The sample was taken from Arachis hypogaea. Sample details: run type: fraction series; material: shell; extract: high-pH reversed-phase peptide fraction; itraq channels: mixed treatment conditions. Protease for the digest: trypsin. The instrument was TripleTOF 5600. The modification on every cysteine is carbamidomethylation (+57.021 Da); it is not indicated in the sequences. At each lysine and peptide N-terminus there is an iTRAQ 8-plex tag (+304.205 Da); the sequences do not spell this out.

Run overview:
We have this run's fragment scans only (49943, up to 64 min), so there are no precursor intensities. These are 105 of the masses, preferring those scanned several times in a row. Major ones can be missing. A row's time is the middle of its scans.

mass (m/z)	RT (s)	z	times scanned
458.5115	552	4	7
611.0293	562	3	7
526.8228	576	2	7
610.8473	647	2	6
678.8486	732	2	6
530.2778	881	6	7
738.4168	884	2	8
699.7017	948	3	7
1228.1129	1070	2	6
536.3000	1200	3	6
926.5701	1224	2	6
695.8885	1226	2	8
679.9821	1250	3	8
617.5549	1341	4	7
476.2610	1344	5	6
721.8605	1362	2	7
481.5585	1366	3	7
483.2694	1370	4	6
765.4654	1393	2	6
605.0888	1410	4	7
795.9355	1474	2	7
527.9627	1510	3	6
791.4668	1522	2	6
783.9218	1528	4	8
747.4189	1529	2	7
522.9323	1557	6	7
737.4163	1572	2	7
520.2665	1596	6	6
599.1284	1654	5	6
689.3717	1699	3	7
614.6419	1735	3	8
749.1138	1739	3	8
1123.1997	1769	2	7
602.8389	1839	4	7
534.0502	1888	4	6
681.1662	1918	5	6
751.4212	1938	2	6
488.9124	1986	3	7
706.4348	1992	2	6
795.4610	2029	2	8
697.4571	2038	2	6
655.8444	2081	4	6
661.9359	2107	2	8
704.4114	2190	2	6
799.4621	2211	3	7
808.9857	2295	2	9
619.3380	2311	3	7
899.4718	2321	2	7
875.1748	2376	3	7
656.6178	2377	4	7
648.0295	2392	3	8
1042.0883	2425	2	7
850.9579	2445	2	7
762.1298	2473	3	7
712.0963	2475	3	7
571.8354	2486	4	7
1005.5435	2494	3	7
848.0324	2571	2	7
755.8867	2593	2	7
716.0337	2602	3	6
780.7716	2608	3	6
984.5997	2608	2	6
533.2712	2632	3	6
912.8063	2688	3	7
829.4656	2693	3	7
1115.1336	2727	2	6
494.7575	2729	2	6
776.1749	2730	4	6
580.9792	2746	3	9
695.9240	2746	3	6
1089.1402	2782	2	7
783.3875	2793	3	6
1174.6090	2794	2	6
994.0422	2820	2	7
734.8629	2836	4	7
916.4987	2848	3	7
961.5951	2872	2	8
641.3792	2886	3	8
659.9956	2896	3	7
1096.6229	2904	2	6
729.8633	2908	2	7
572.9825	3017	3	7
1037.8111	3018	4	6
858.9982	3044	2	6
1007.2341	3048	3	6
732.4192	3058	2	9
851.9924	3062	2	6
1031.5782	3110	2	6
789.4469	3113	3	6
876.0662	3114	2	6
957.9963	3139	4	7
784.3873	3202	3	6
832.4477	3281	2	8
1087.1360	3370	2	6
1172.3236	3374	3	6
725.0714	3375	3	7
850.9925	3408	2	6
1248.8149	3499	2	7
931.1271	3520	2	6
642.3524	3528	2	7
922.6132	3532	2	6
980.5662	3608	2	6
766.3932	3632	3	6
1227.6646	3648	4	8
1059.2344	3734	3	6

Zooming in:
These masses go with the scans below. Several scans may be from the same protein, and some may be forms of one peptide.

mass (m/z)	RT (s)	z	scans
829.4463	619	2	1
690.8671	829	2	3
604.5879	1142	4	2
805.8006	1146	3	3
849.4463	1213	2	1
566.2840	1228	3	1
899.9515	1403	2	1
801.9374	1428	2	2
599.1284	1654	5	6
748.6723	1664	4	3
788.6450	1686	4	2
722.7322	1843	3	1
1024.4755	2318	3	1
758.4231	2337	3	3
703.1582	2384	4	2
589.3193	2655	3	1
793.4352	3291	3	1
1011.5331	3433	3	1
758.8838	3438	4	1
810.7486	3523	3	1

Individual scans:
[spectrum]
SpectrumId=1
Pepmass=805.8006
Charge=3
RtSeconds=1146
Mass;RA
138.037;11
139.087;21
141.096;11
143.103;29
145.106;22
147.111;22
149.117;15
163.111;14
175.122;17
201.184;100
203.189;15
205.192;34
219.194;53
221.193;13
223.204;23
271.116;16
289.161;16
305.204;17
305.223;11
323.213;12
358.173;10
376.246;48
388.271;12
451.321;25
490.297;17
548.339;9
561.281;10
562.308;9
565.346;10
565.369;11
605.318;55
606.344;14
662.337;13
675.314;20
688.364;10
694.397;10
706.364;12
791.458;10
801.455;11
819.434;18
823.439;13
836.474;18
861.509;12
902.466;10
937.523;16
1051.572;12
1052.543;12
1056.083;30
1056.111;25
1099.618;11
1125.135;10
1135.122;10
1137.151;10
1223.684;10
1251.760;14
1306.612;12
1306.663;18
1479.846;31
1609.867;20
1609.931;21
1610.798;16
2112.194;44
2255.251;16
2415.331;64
Ranked matches:
* ANDTIKLDLEENK, secure
Protein: 40S ribosomal protein S4 (Ahy_B09g098635, A0A444XRT3)
Peak assignments:
376.246	b(1)+
451.321	y(1)+
490.297	b(2)+
548.339	y(2)-NH3+
565.369	y(2)+
605.318	b(3)+
688.364	b(4)-H2O+
694.397	y(3)+
706.364	b(4)+
801.455	b(5)-H2O+
823.439	y(4)+
861.509	b(10)++
1051.572	y(6)+
1251.760	b(6)+
1479.846	b(8)+

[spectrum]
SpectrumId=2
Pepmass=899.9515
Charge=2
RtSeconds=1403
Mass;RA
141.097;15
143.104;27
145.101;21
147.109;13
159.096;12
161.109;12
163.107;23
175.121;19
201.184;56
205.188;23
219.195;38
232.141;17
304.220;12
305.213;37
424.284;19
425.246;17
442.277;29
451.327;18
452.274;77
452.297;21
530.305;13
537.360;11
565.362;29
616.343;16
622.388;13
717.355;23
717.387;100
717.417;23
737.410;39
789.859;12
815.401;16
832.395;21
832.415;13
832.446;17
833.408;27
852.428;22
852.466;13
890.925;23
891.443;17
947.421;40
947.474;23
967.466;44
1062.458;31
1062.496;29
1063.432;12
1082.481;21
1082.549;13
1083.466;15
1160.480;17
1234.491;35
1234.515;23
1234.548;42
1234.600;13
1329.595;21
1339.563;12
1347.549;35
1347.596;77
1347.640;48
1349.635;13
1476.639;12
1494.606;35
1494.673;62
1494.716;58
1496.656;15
Ranked matches:
* FLGDDDDTSSPIGR, secure
Protein: TauD/TfdA-like domain-containing protein (Ahy_B08g094427, A0A444Y8Y6)
Peak assignments:
175.121	y(1)+
232.141	y(2)+
305.213	whole tag
424.284	a(1)+
425.246	y(4)-NH3+
442.277	y(4)+
452.274	b(1)+
537.360	a(2)+
565.362	b(2)+
616.343	y(6)+
622.388	b(3)+
717.387	y(7)+
737.410	b(4)+
815.401	y(8)-NH3+
832.415	y(8)+
852.428	b(5)+
890.925	precursor-H2O++
891.443	precursor-NH3++
967.466	b(6)+
1062.458	y(10)+
1082.481	b(7)+
1160.480	y(11)-NH3+
1234.515	y(12)+
1329.595	y(13)-H2O+
1347.596	y(13)+

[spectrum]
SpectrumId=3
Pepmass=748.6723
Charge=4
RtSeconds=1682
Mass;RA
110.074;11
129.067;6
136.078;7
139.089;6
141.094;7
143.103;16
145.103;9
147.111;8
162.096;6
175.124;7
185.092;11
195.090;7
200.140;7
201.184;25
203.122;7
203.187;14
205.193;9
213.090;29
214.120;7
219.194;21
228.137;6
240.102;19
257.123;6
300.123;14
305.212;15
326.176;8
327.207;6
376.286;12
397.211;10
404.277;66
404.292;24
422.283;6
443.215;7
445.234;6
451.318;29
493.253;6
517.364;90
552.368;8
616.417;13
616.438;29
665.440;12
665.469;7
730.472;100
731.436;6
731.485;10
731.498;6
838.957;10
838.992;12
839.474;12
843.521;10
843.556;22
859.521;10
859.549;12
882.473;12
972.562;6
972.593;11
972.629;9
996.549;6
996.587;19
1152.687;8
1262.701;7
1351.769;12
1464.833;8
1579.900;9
Ranked matches:
* VLVNIEQQSPDIAQGVHGHLTK, secure
Protein: S-adenosylmethionine synthase (Ahy_A01g000520, A0A445EKE3)
Peak assignments:
110.074	imm. H
185.092	internal SP
257.123	internal QQ
305.212	whole tag
376.286	a(1)+
404.277	b(1)+
451.318	y(1)+
517.364	b(2)+
552.368	y(2)+
616.438	b(3)+
665.440	y(3)+
730.472	b(4)+
838.957	y(13)++
843.556	b(5)+
859.521	y(5)+
882.473	y(14)++
972.593	b(6)+
996.587	y(6)+
1152.687	y(8)+
1262.701	b(21)-NH3++
1351.769	y(10)+
1464.833	y(11)+
1579.900	y(12)+

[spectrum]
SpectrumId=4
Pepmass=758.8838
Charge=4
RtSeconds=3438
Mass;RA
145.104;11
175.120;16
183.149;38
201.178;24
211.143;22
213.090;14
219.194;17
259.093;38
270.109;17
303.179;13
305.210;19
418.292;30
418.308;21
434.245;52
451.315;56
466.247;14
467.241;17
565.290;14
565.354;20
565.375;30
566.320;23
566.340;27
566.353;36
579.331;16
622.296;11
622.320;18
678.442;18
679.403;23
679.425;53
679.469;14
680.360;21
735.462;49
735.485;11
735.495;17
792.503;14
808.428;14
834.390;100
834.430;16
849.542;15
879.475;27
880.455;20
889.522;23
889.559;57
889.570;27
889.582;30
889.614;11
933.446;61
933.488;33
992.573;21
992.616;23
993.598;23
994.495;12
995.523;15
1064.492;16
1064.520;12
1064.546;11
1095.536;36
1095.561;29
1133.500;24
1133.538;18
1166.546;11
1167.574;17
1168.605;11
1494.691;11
Ranked matches:
* EMGPDVMSVEDFMNSGLPLLDK, probable
Protein: Homoserine dehydrogenase (Ahy_B05g076004, A0A444Z2C7)
Peak assignments:
270.109	internal GPD
305.210	whole tag
434.245	b(1)+
451.315	y(1)+
565.290	b(2)+
566.340	y(2)+
622.320	b(3)+
679.425	y(3)+
792.503	y(4)+
834.390	b(5)+
889.570	y(5)+
933.446	b(6)+
1064.520	b(7)+
1133.538	b(8)-H2O+
1494.691	b(11)+
Another precursor seems to contribute: LFIGLSGLATDAQTLYQR (3+), giving b(3)+ 678.442, b(4)+ 735.462, y(6)+ 808.428, y(8)+ 994.495, y(9)+ 1095.536

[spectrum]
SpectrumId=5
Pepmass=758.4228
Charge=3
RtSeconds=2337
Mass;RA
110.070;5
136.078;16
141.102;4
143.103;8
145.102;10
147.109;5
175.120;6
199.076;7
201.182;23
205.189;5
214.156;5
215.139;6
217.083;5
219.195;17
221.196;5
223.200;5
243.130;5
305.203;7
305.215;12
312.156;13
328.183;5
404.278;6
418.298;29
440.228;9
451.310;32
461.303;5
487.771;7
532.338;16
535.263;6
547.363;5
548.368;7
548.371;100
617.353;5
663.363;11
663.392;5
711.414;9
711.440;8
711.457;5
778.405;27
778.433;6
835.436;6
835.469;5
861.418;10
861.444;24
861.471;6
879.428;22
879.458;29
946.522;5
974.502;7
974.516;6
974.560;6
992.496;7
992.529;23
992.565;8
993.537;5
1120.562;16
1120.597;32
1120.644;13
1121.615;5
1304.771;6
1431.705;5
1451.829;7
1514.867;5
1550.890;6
Ranked matches:
* INMDTIQIESLYPK, secure
Protein: Homoserine dehydrogenase (Ahy_B05g076004, A0A444Z2C7)
Peak assignments:
136.078	imm. Y
215.139	internal TI
217.083	internal DT
305.215	whole tag
418.298	b(1)+
451.310	y(1)+
532.338	b(2)+
548.371	y(2)+
663.392	b(3)+
711.440	y(3)+
778.405	b(4)+
861.444	b(5)-H2O+
879.458	b(5)+
974.516	b(6)-H2O+
992.529	b(6)+
993.537	b(6)+ isotope
1120.597	b(7)+

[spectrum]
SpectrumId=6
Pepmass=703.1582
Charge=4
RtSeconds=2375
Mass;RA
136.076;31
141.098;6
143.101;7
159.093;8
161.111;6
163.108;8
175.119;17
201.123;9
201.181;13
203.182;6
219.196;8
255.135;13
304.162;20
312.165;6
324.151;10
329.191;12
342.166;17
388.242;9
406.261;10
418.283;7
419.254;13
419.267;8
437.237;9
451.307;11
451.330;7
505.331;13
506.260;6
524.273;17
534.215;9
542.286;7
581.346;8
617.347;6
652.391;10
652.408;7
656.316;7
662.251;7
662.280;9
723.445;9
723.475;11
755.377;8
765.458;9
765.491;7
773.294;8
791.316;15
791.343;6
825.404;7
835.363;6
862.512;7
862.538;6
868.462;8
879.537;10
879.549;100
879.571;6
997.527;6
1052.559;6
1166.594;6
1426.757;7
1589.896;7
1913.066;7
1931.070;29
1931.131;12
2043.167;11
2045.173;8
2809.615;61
Ranked matches:
* TVFIIGATNRPDIIDPALLRPGR, probable
Protein: Cell division cycle protein 48 (Ahy_A06g028577, A0A445CRD7)
Peak assignments:
175.119	y(1)+
312.165	y(3)-NH3+
329.191	y(3)+
406.261	b(1)+
505.331	b(2)+
581.346	y(5)-NH3+
652.391	b(3)+
765.458	y(7)-NH3+
765.491	b(4)+
862.538	y(8)-NH3+
879.549	y(8)+
1589.896	b(12)+
1913.066	b(15)-H2O+
1931.070	b(15)+
2045.173	y(19)+

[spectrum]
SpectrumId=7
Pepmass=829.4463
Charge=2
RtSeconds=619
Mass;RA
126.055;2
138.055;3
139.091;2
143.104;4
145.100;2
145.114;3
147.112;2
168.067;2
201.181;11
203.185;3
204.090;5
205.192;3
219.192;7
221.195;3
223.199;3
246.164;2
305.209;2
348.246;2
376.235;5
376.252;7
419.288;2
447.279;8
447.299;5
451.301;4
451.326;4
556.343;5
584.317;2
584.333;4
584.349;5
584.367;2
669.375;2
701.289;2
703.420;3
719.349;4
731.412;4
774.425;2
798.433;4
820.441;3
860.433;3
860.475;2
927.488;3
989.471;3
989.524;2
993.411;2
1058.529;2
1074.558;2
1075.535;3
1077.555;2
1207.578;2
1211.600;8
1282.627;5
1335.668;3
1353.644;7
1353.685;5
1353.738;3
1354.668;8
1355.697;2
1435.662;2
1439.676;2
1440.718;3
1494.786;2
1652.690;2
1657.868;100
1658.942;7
Ranked matches:
* AAHFEESMK, secure
Protein: Cell division cycle protein 48 (Ahy_A06g028577, A0A445CRD7)
Peak assignments:
376.252	b(1)+
419.288	a(2)+
447.279	b(2)+
451.326	y(1)+
556.343	a(3)+
584.349	b(3)+
703.420	a(4)+
731.412	b(4)+
798.433	y(4)+
820.441	precursor-H2O++
927.488	y(5)+
1058.529	b(7)-H2O+
1074.558	y(6)+
1207.578	b(8)+
1211.600	y(7)+
1282.627	y(8)+

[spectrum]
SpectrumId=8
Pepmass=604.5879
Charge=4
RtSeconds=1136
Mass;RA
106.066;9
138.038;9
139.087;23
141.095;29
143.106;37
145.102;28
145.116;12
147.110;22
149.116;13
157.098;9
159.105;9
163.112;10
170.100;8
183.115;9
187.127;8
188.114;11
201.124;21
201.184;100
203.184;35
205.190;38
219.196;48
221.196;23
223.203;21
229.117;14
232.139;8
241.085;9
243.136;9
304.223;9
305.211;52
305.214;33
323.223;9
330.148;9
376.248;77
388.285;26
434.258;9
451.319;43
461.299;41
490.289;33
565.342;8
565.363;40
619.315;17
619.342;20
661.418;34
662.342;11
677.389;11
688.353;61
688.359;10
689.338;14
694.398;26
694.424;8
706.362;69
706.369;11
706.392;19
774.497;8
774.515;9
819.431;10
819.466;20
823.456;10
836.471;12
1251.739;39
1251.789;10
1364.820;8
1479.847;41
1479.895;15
The same neutral mass as scan 1, at another charge and at about the same time. The peaks in common include that scan's b(2)+, b(4)+, b(6)+, b(8)+, y(1)+, y(2)+, y(3)+ and y(4)+.
Ranked matches:
* ANDTIKLDLEENK, secure
Protein: 40S ribosomal protein S4 (Ahy_B09g098635, A0A444XRT3)
Peak assignments:
305.211	whole tag
376.248	b(1)+
451.319	y(1)+
490.289	b(2)+
565.363	y(2)+
661.418	internal KLD
677.389	y(3)-NH3+
688.359	b(4)-H2O+
689.338	b(4)-NH3+
694.398	y(3)+
706.369	b(4)+
774.497	internal IKLD
819.466	b(5)+
823.456	y(4)+
1251.739	b(6)+
1364.820	b(7)+
1479.847	b(8)+

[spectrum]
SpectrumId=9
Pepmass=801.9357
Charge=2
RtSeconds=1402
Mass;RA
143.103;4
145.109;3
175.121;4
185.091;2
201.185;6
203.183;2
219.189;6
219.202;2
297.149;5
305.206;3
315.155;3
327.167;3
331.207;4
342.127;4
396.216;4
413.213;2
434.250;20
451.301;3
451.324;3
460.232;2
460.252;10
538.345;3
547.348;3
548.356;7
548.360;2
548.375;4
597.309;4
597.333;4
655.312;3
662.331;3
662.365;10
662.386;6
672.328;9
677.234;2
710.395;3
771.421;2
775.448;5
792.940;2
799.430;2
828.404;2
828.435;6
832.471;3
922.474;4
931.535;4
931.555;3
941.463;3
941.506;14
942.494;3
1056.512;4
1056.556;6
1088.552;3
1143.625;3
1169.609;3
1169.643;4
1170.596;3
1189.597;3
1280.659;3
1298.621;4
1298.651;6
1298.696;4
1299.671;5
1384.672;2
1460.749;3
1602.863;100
Ranked matches:
* EIDIGVPDEVGR, secure
Protein: Cell division cycle protein 48 (Ahy_A06g028577, A0A445CRD7)
Peak assignments:
175.121	y(1)+
331.207	y(3)+
342.127	internal PDE
434.250	b(1)+
460.252	y(4)+
547.348	b(2)+
655.312	y(6)-NH3+
662.365	b(3)+
672.328	y(6)+
775.448	b(4)+
792.940	precursor-H2O++
828.435	y(8)+
832.471	b(5)+
931.535	b(6)+
941.506	y(9)+
1056.512	y(10)+
1143.625	b(8)+
1169.609	y(11)+
1602.863	precursor+

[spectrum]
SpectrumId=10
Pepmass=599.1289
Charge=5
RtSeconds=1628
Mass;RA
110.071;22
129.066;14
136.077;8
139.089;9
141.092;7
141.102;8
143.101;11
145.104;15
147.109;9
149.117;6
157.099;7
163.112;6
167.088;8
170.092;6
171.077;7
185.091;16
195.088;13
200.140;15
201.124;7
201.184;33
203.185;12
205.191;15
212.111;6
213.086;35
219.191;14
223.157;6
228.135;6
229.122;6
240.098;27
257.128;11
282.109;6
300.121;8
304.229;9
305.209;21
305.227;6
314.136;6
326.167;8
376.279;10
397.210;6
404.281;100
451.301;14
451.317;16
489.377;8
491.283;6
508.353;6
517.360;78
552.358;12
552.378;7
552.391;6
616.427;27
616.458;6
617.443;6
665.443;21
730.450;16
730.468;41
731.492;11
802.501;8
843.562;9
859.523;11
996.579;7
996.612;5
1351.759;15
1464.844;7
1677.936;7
Same neutral mass as scan 3, in a different charge state. Shared peaks include that scan's b(4)+, y(1)+, y(2)+, y(3)+, y(5)+, y(6)+, y(10)+ and y(11)+.
Ranked matches:
* VLVNIEQQSPDIAQGVHGHLTK, secure
Protein: S-adenosylmethionine synthase (Ahy_A01g000520, A0A445EKE3)
Peak assignments:
110.071	imm. H
185.091	internal SP
195.088	internal HG
213.086	internal PD
305.209	whole tag
326.167	internal PDI
376.279	a(1)+
404.281	b(1)+
451.317	y(1)+
517.360	b(2)+
552.358	y(2)+
616.427	b(3)+
665.443	y(3)+
730.468	b(4)+
802.501	y(4)+
859.523	y(5)+
996.579	y(6)+
1351.759	y(10)+
1464.844	y(11)+

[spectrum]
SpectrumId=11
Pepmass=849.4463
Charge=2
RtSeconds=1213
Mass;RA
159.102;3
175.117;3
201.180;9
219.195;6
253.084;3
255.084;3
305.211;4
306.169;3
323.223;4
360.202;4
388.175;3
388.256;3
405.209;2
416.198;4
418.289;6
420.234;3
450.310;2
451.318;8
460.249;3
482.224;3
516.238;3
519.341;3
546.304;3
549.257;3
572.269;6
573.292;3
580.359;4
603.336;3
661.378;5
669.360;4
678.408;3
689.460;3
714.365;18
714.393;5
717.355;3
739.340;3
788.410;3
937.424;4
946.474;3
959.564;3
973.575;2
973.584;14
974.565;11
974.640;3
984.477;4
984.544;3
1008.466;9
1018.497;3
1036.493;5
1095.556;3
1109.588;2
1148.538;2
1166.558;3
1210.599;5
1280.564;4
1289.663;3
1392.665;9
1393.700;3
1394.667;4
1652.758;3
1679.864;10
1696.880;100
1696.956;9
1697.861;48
Ranked matches:
* LNEVGYDDVGGVR as its M+1 isotope, favoured
Protein: a variant or close relative of Cell division cycle protein 48 (Ahy_A06g028577, A0A445CRD7), if the peptide is right
Peak assignments:
175.117	y(1)+
305.211	whole tag
418.289	b(1)+
661.378	b(3)+
717.355	y(7)+
937.424	y(9)+
1018.497	y(10)-H2O+
1036.493	y(10)+
1095.556	b(7)+
1148.538	y(11)-NH3+
1210.599	b(8)+

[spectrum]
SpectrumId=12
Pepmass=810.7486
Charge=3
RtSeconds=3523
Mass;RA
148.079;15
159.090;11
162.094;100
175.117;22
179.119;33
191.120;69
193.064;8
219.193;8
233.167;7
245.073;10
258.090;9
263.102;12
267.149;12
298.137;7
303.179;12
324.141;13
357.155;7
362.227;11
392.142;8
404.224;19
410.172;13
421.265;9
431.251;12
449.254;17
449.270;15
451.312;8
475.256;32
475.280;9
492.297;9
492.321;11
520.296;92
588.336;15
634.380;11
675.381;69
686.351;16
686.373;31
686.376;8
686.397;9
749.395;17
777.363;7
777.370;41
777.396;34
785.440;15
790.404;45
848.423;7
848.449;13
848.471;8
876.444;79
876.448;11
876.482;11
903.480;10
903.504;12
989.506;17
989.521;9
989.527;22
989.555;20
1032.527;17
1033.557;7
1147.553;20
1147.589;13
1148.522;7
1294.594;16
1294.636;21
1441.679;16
Ranked matches:
* GSAPCVLFFDELDSIATQR, secure
Protein: Cell division cycle protein 48 (Ahy_A06g028577, A0A445CRD7)
Peak assignments:
175.117	y(1)+
303.179	y(2)+
357.155	internal PCV
362.227	b(1)+
392.142	internal FDE
404.224	y(3)+
410.172	internal FFD
421.265	a(2)+
431.251	b(2)-H2O+
449.270	b(2)+
475.256	y(4)+
492.297	a(3)+
520.296	b(3)+
588.336	y(5)+
675.381	y(6)+
777.396	b(5)+
790.404	y(7)+
876.448	b(6)+
903.480	y(8)+
989.527	b(7)+
1032.527	y(9)+
1147.553	y(10)+
1294.636	y(11)+
1441.679	y(12)+

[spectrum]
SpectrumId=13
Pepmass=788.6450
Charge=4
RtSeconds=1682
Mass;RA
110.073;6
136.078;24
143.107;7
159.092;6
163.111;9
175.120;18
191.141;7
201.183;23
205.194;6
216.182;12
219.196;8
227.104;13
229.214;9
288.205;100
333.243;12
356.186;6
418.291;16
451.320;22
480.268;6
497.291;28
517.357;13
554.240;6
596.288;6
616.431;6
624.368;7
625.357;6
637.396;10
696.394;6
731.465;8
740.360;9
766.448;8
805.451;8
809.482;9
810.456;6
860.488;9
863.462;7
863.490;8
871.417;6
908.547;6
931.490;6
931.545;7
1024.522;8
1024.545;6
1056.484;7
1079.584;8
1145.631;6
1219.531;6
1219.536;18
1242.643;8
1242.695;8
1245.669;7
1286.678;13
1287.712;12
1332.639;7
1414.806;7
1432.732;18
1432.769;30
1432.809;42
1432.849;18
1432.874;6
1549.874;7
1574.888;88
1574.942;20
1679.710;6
Ranked matches:
* LVVDEAVDDDNSVVAMHPQTMEK as its M+1 isotope, uncertain
* LVVDEAVDDDN[+0.9840]SVVAMHPQTMEK, outside chance
* LVVDEAVDDDNSVVAMHPQ[+0.9840]TMEK, outside chance
Protein: a variant or close relative of Cell division cycle protein 48 (Ahy_A06g028577, A0A445CRD7), if the peptide is right
Peak assignments, assuming the first:
110.073	imm. H
418.291	b(1)+
451.320	y(1)+
517.357	b(2)+
616.431	b(3)+
731.465	b(4)+
860.488	b(5)+
931.545	b(6)+
1145.631	b(8)+
1242.643	b(9)-H2O+

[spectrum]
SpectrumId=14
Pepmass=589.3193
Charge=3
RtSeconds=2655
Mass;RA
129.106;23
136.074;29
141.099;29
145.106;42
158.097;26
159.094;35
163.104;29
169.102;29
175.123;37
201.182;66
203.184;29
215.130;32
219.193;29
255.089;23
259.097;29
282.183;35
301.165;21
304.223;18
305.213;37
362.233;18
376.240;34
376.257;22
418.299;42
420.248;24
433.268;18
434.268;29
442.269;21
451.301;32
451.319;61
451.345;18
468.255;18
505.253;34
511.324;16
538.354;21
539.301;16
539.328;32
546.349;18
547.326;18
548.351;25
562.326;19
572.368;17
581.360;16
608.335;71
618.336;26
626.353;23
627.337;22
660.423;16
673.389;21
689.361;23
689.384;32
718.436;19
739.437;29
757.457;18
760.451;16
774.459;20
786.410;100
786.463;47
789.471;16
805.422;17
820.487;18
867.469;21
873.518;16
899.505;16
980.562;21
Ranked matches:
* AYSLQLPALWSGR, secure
Protein: Thaumatin-like protein (Ahy_B03g062392, A0A444ZTZ9)
Peak assignments:
136.074	imm. Y
159.094	imm. W
282.183	internal LPA
301.165	y(3)-H2O+
305.213	whole tag
376.257	b(1)+
442.269	internal SLQL
505.253	y(4)+
511.324	a(2)+
562.326	y(10)-NH3++
608.335	b(3)-H2O+
618.336	y(5)+
626.353	b(3)+
689.384	y(6)+
739.437	b(4)+
786.410	y(7)+
899.505	y(8)+
980.562	b(6)+

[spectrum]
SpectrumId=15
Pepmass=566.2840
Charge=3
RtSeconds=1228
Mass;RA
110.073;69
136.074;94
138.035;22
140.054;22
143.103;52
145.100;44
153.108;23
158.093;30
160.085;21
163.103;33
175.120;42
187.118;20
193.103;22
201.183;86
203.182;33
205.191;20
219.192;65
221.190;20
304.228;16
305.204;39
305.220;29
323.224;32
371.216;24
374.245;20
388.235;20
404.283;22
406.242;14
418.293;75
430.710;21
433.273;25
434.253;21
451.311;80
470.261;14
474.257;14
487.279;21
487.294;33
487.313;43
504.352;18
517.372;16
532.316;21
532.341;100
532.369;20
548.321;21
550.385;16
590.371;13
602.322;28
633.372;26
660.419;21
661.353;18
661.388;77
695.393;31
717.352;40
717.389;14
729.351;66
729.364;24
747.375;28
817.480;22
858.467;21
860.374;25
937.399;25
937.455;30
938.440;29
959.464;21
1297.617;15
Ranked matches:
* LNEVGYDDVGGVR, secure
Protein: a variant or close relative of Cell division cycle protein 48 (Ahy_A06g028577, A0A445CRD7)
Peak assignments:
136.074	imm. Y
158.093	y(1)-NH3+
175.120	y(1)+
388.235	y(4)+
418.293	b(1)+
487.294	y(5)+
504.352	a(2)+
532.341	b(2)+
602.322	y(6)+
661.388	b(3)+
717.352	y(7)+
817.480	b(5)+
937.455	y(9)+

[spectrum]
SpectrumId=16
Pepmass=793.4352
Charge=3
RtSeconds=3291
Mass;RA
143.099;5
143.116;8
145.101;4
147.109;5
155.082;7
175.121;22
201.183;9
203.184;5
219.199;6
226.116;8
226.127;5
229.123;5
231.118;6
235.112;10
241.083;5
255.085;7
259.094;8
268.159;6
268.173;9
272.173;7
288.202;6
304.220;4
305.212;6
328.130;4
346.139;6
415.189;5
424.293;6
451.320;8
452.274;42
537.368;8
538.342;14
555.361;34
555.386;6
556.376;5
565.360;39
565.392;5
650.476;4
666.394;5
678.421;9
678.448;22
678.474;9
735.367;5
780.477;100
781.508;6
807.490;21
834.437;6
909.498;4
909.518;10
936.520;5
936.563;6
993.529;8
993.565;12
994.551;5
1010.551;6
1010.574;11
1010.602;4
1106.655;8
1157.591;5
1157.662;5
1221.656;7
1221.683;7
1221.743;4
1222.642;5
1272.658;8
Ranked matches:
* FLLEEGLDFTEPQPGLLR, secure
Protein: Smr domain-containing protein (Ahy_A10g048294, A0A445B4S2)
Peak assignments:
155.082	internal PG
175.121	y(1)+
241.083	internal EE-H2O
259.094	internal EE
288.202	y(2)+
305.212	whole tag
424.293	a(1)+
452.274	b(1)+
537.368	a(2)+
538.342	y(5)-NH3+
555.361	y(5)+
565.360	b(2)+
666.394	y(6)-NH3+
678.448	b(3)+
780.477	y(7)+
807.490	b(4)+
909.518	y(8)+
936.520	b(5)+
993.529	y(9)-NH3+
993.565	b(6)+
1010.574	y(9)+
1106.655	b(7)+
1221.656	b(8)+
1272.658	y(11)+

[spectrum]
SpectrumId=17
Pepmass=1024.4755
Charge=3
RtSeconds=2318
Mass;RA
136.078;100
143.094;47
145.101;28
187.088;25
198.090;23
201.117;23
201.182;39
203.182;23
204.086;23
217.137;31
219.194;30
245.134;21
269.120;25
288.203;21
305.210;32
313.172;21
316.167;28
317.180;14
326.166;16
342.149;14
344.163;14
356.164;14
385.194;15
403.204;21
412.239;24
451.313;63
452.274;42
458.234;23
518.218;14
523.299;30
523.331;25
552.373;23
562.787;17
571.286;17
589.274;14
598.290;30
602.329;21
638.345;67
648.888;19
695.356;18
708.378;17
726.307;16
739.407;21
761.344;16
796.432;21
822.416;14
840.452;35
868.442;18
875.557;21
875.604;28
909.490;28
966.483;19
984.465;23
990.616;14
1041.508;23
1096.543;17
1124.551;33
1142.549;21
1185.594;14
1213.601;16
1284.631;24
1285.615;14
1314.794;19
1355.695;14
Ranked matches:
* FADTTSGGTAAASDPFASAGGADEDDLYS, probable
Protein: Cell division cycle protein 48 (Ahy_A06g028577, A0A445CRD7)
Peak assignments:
136.078	imm. Y
305.210	whole tag
316.167	internal PFA
452.274	b(1)+
638.345	b(3)+
739.407	b(4)+
822.416	b(5)-H2O+
840.452	b(5)+
966.483	b(7)-H2O+
1041.508	b(8)+
1124.551	b(9)-H2O+
1142.549	b(9)+
1213.601	b(10)+
1284.631	b(11)+
1355.695	b(12)+

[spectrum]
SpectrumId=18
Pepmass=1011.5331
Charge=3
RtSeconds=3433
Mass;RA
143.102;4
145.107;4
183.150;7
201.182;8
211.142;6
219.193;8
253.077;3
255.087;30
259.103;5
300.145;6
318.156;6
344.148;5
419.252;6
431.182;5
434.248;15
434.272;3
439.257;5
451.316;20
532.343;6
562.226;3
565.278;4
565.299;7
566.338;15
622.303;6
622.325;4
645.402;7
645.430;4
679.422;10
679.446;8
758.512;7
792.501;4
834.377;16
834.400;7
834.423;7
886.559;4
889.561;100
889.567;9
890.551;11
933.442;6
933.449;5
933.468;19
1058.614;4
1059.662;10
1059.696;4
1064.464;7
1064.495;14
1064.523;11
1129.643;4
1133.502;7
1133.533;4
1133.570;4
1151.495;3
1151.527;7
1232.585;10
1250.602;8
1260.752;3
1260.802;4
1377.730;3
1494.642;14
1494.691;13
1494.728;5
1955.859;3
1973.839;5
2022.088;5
The same neutral mass as scan 4, in a different charge state and at about the same time. Recurring here: scan 4's b(3)+, b(5)+, b(11)+, y(1)+, y(2)+, y(3)+, y(4)+ and y(5)+.
Ranked matches:
* EMGPDVMSVEDFMNSGLPLLDK, secure
Protein: Homoserine dehydrogenase (Ahy_B05g076004, A0A444Z2C7)
Peak assignments:
259.103	internal NSG
434.248	b(1)+
451.316	y(1)+
565.299	b(2)+
566.338	y(2)+
622.325	b(3)+
679.422	y(3)+
792.501	y(4)+
834.400	b(5)+
889.567	y(5)+
933.468	b(6)+
1059.662	y(7)+
1064.495	b(7)+
1133.533	b(8)-H2O+
1151.527	b(8)+
1232.585	b(9)-H2O+
1250.602	b(9)+
1260.752	y(9)+
1494.691	b(11)+
1955.859	b(15)-H2O+
1973.839	b(15)+

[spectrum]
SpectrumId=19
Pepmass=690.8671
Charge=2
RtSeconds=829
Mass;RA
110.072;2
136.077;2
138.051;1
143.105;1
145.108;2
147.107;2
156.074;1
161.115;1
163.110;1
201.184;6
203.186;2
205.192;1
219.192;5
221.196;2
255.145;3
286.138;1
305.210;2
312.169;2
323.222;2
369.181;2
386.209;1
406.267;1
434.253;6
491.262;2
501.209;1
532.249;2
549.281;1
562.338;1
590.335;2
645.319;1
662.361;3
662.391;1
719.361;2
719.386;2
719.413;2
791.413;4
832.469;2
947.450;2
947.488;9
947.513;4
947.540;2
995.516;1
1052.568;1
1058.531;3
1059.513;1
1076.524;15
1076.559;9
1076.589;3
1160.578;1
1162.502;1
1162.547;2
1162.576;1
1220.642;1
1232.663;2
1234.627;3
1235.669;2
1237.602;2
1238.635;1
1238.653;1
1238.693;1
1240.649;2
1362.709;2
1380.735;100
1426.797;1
Ranked matches:
* EGVELYGGPR, secure
Protein: Delta-1-pyrroline-5-carboxylate synthase (Ahy_B04g072623, A0A444ZNE3)
Peak assignments:
136.077	imm. Y
255.145	y(2)-NH3+
305.210	whole tag
312.169	y(3)-NH3+
386.209	y(4)+
406.267	a(1)+
434.253	b(1)+
532.249	y(5)-NH3+
549.281	y(5)+
590.335	b(3)+
662.361	y(6)+
719.386	b(4)+
791.413	y(7)+
832.469	b(5)+
947.488	y(9)+
995.516	b(6)+
1052.568	b(7)+
1380.735	precursor+

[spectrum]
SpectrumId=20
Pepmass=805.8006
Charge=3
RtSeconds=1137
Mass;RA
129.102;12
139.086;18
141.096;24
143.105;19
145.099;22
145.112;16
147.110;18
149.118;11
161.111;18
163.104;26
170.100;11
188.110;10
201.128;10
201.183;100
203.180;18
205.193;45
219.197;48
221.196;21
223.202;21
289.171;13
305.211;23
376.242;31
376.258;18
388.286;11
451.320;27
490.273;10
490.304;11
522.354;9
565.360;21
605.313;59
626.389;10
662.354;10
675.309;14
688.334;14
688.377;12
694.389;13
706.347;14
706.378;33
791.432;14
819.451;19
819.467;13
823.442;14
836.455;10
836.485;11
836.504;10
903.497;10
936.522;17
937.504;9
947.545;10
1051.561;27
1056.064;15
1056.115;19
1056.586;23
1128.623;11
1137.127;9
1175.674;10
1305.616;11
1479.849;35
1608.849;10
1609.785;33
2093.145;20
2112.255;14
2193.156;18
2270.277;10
Same precursor as scan 1 and at about the same time. Recurring here: that scan's b(1)+, b(3)+, b(4)+, b(8)+, y(1)+, y(2)+, y(4)+ and y(6)+.
Ranked matches:
* ANDTIKLDLEENK, secure
Protein: 40S ribosomal protein S4 (Ahy_B09g098635, A0A444XRT3)
Peak assignments:
305.211	whole tag
376.242	b(1)+
451.320	y(1)+
565.360	y(2)+
605.313	b(3)+
626.389	b(6)++
706.378	b(4)+
819.451	b(5)+
823.442	y(4)+
936.522	y(5)+
1051.561	y(6)+
1479.849	b(8)+

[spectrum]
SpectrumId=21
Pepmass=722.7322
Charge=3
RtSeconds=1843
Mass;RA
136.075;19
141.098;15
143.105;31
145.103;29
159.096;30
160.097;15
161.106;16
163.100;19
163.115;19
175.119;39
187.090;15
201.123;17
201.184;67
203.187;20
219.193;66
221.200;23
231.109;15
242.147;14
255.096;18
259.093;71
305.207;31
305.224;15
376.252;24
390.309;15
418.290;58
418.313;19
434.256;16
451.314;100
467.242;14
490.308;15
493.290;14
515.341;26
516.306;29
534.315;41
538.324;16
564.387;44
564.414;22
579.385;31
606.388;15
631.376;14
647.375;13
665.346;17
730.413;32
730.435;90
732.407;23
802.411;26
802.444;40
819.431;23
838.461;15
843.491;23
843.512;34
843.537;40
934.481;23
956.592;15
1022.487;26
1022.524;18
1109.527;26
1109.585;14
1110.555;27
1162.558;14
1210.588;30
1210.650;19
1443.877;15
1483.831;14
Ranked matches:
* AGTPVIITSGYATDNIIR, secure
Protein: Delta-1-pyrroline-5-carboxylate synthase (Ahy_B04g072623, A0A444ZNE3)
Peak assignments:
136.075	imm. Y
175.119	y(1)+
376.252	b(1)+
516.306	b(3)-H2O+
534.315	b(3)+
631.376	b(4)+
730.435	b(5)+
802.444	y(7)+
843.512	b(6)+
956.592	b(7)+
1022.524	y(9)+
1210.588	y(11)+

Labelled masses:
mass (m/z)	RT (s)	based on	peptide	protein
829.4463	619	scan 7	AAHFEESMK	Cell division cycle protein 48 (A0A445CRD7)
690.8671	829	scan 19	EGVELYGGPR	Delta-1-pyrroline-5-carboxylate synthase (A0A444ZNE3)
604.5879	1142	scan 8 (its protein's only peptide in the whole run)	ANDTIKLDLEENK	40S ribosomal protein S4 (A0A444XRT3) (rests on one peptide)
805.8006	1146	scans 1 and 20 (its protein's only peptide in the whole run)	ANDTIKLDLEENK	40S ribosomal protein S4 (A0A444XRT3) (rests on one peptide)
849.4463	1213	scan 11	LNEVGYDDVGGVR as its M+1 isotope (uncertain)	a variant or close relative of Cell division cycle protein 48 (A0A445CRD7), if the peptide is right
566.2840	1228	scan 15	LNEVGYDDVGGVR	a variant or close relative of Cell division cycle protein 48 (A0A445CRD7)
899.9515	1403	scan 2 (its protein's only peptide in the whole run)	FLGDDDDTSSPIGR	TauD/TfdA-like domain-containing protein (A0A444Y8Y6) (rests on one peptide)
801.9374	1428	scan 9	EIDIGVPDEVGR	Cell division cycle protein 48 (A0A445CRD7)
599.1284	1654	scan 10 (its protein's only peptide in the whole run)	VLVNIEQQSPDIAQGVHGHLTK	S-adenosylmethionine synthase (A0A445EKE3) (rests on one peptide)
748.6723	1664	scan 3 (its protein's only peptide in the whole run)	VLVNIEQQSPDIAQGVHGHLTK	S-adenosylmethionine synthase (A0A445EKE3) (rests on one peptide)
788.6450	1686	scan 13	LVVDEAVDDDNSVVAMHPQTMEK as its M+1 isotope (only a guess)	a variant or close relative of Cell division cycle protein 48 (A0A445CRD7), if the peptide is right
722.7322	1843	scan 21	AGTPVIITSGYATDNIIR	Delta-1-pyrroline-5-carboxylate synthase (A0A444ZNE3)
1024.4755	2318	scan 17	FADTTSGGTAAASDPFASAGGADEDDLYS	Cell division cycle protein 48 (A0A445CRD7)
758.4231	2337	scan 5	INMDTIQIESLYPK	Homoserine dehydrogenase (A0A444Z2C7)
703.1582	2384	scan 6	TVFIIGATNRPDIIDPALLRPGR	Cell division cycle protein 48 (A0A445CRD7)
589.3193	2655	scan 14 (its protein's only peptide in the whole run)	AYSLQLPALWSGR	Thaumatin-like protein (A0A444ZTZ9) (rests on one peptide)
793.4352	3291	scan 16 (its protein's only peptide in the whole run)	FLLEEGLDFTEPQPGLLR	Smr domain-containing protein (A0A445B4S2) (rests on one peptide)
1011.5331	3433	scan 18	EMGPDVMSVEDFMNSGLPLLDK	Homoserine dehydrogenase (A0A444Z2C7)
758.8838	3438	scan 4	EMGPDVMSVEDFMNSGLPLLDK	Homoserine dehydrogenase (A0A444Z2C7)
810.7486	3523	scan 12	GSAPCVLFFDELDSIATQR	Cell division cycle protein 48 (A0A445CRD7)

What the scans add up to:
- Scans 4, 5 and 18: 2 peptides of Homoserine dehydrogenase (Ahy_B05g076004, A0A444Z2C7). These scans cover residues 246-281 of its 385 residues.
- Scans 6, 7, 9, 12, 15 and 17: 6 peptides of Cell division cycle protein 48 (Ahy_A06g028577, A0A445CRD7) or of its close relatives. Scans 11 and 13 may belong here too.
- Scans 19 and 21: 2 peptides of Delta-1-pyrroline-5-carboxylate synthase (Ahy_B04g072623, A0A444ZNE3). These scans cover residues 290-307 and 609-618 of its 755 residues.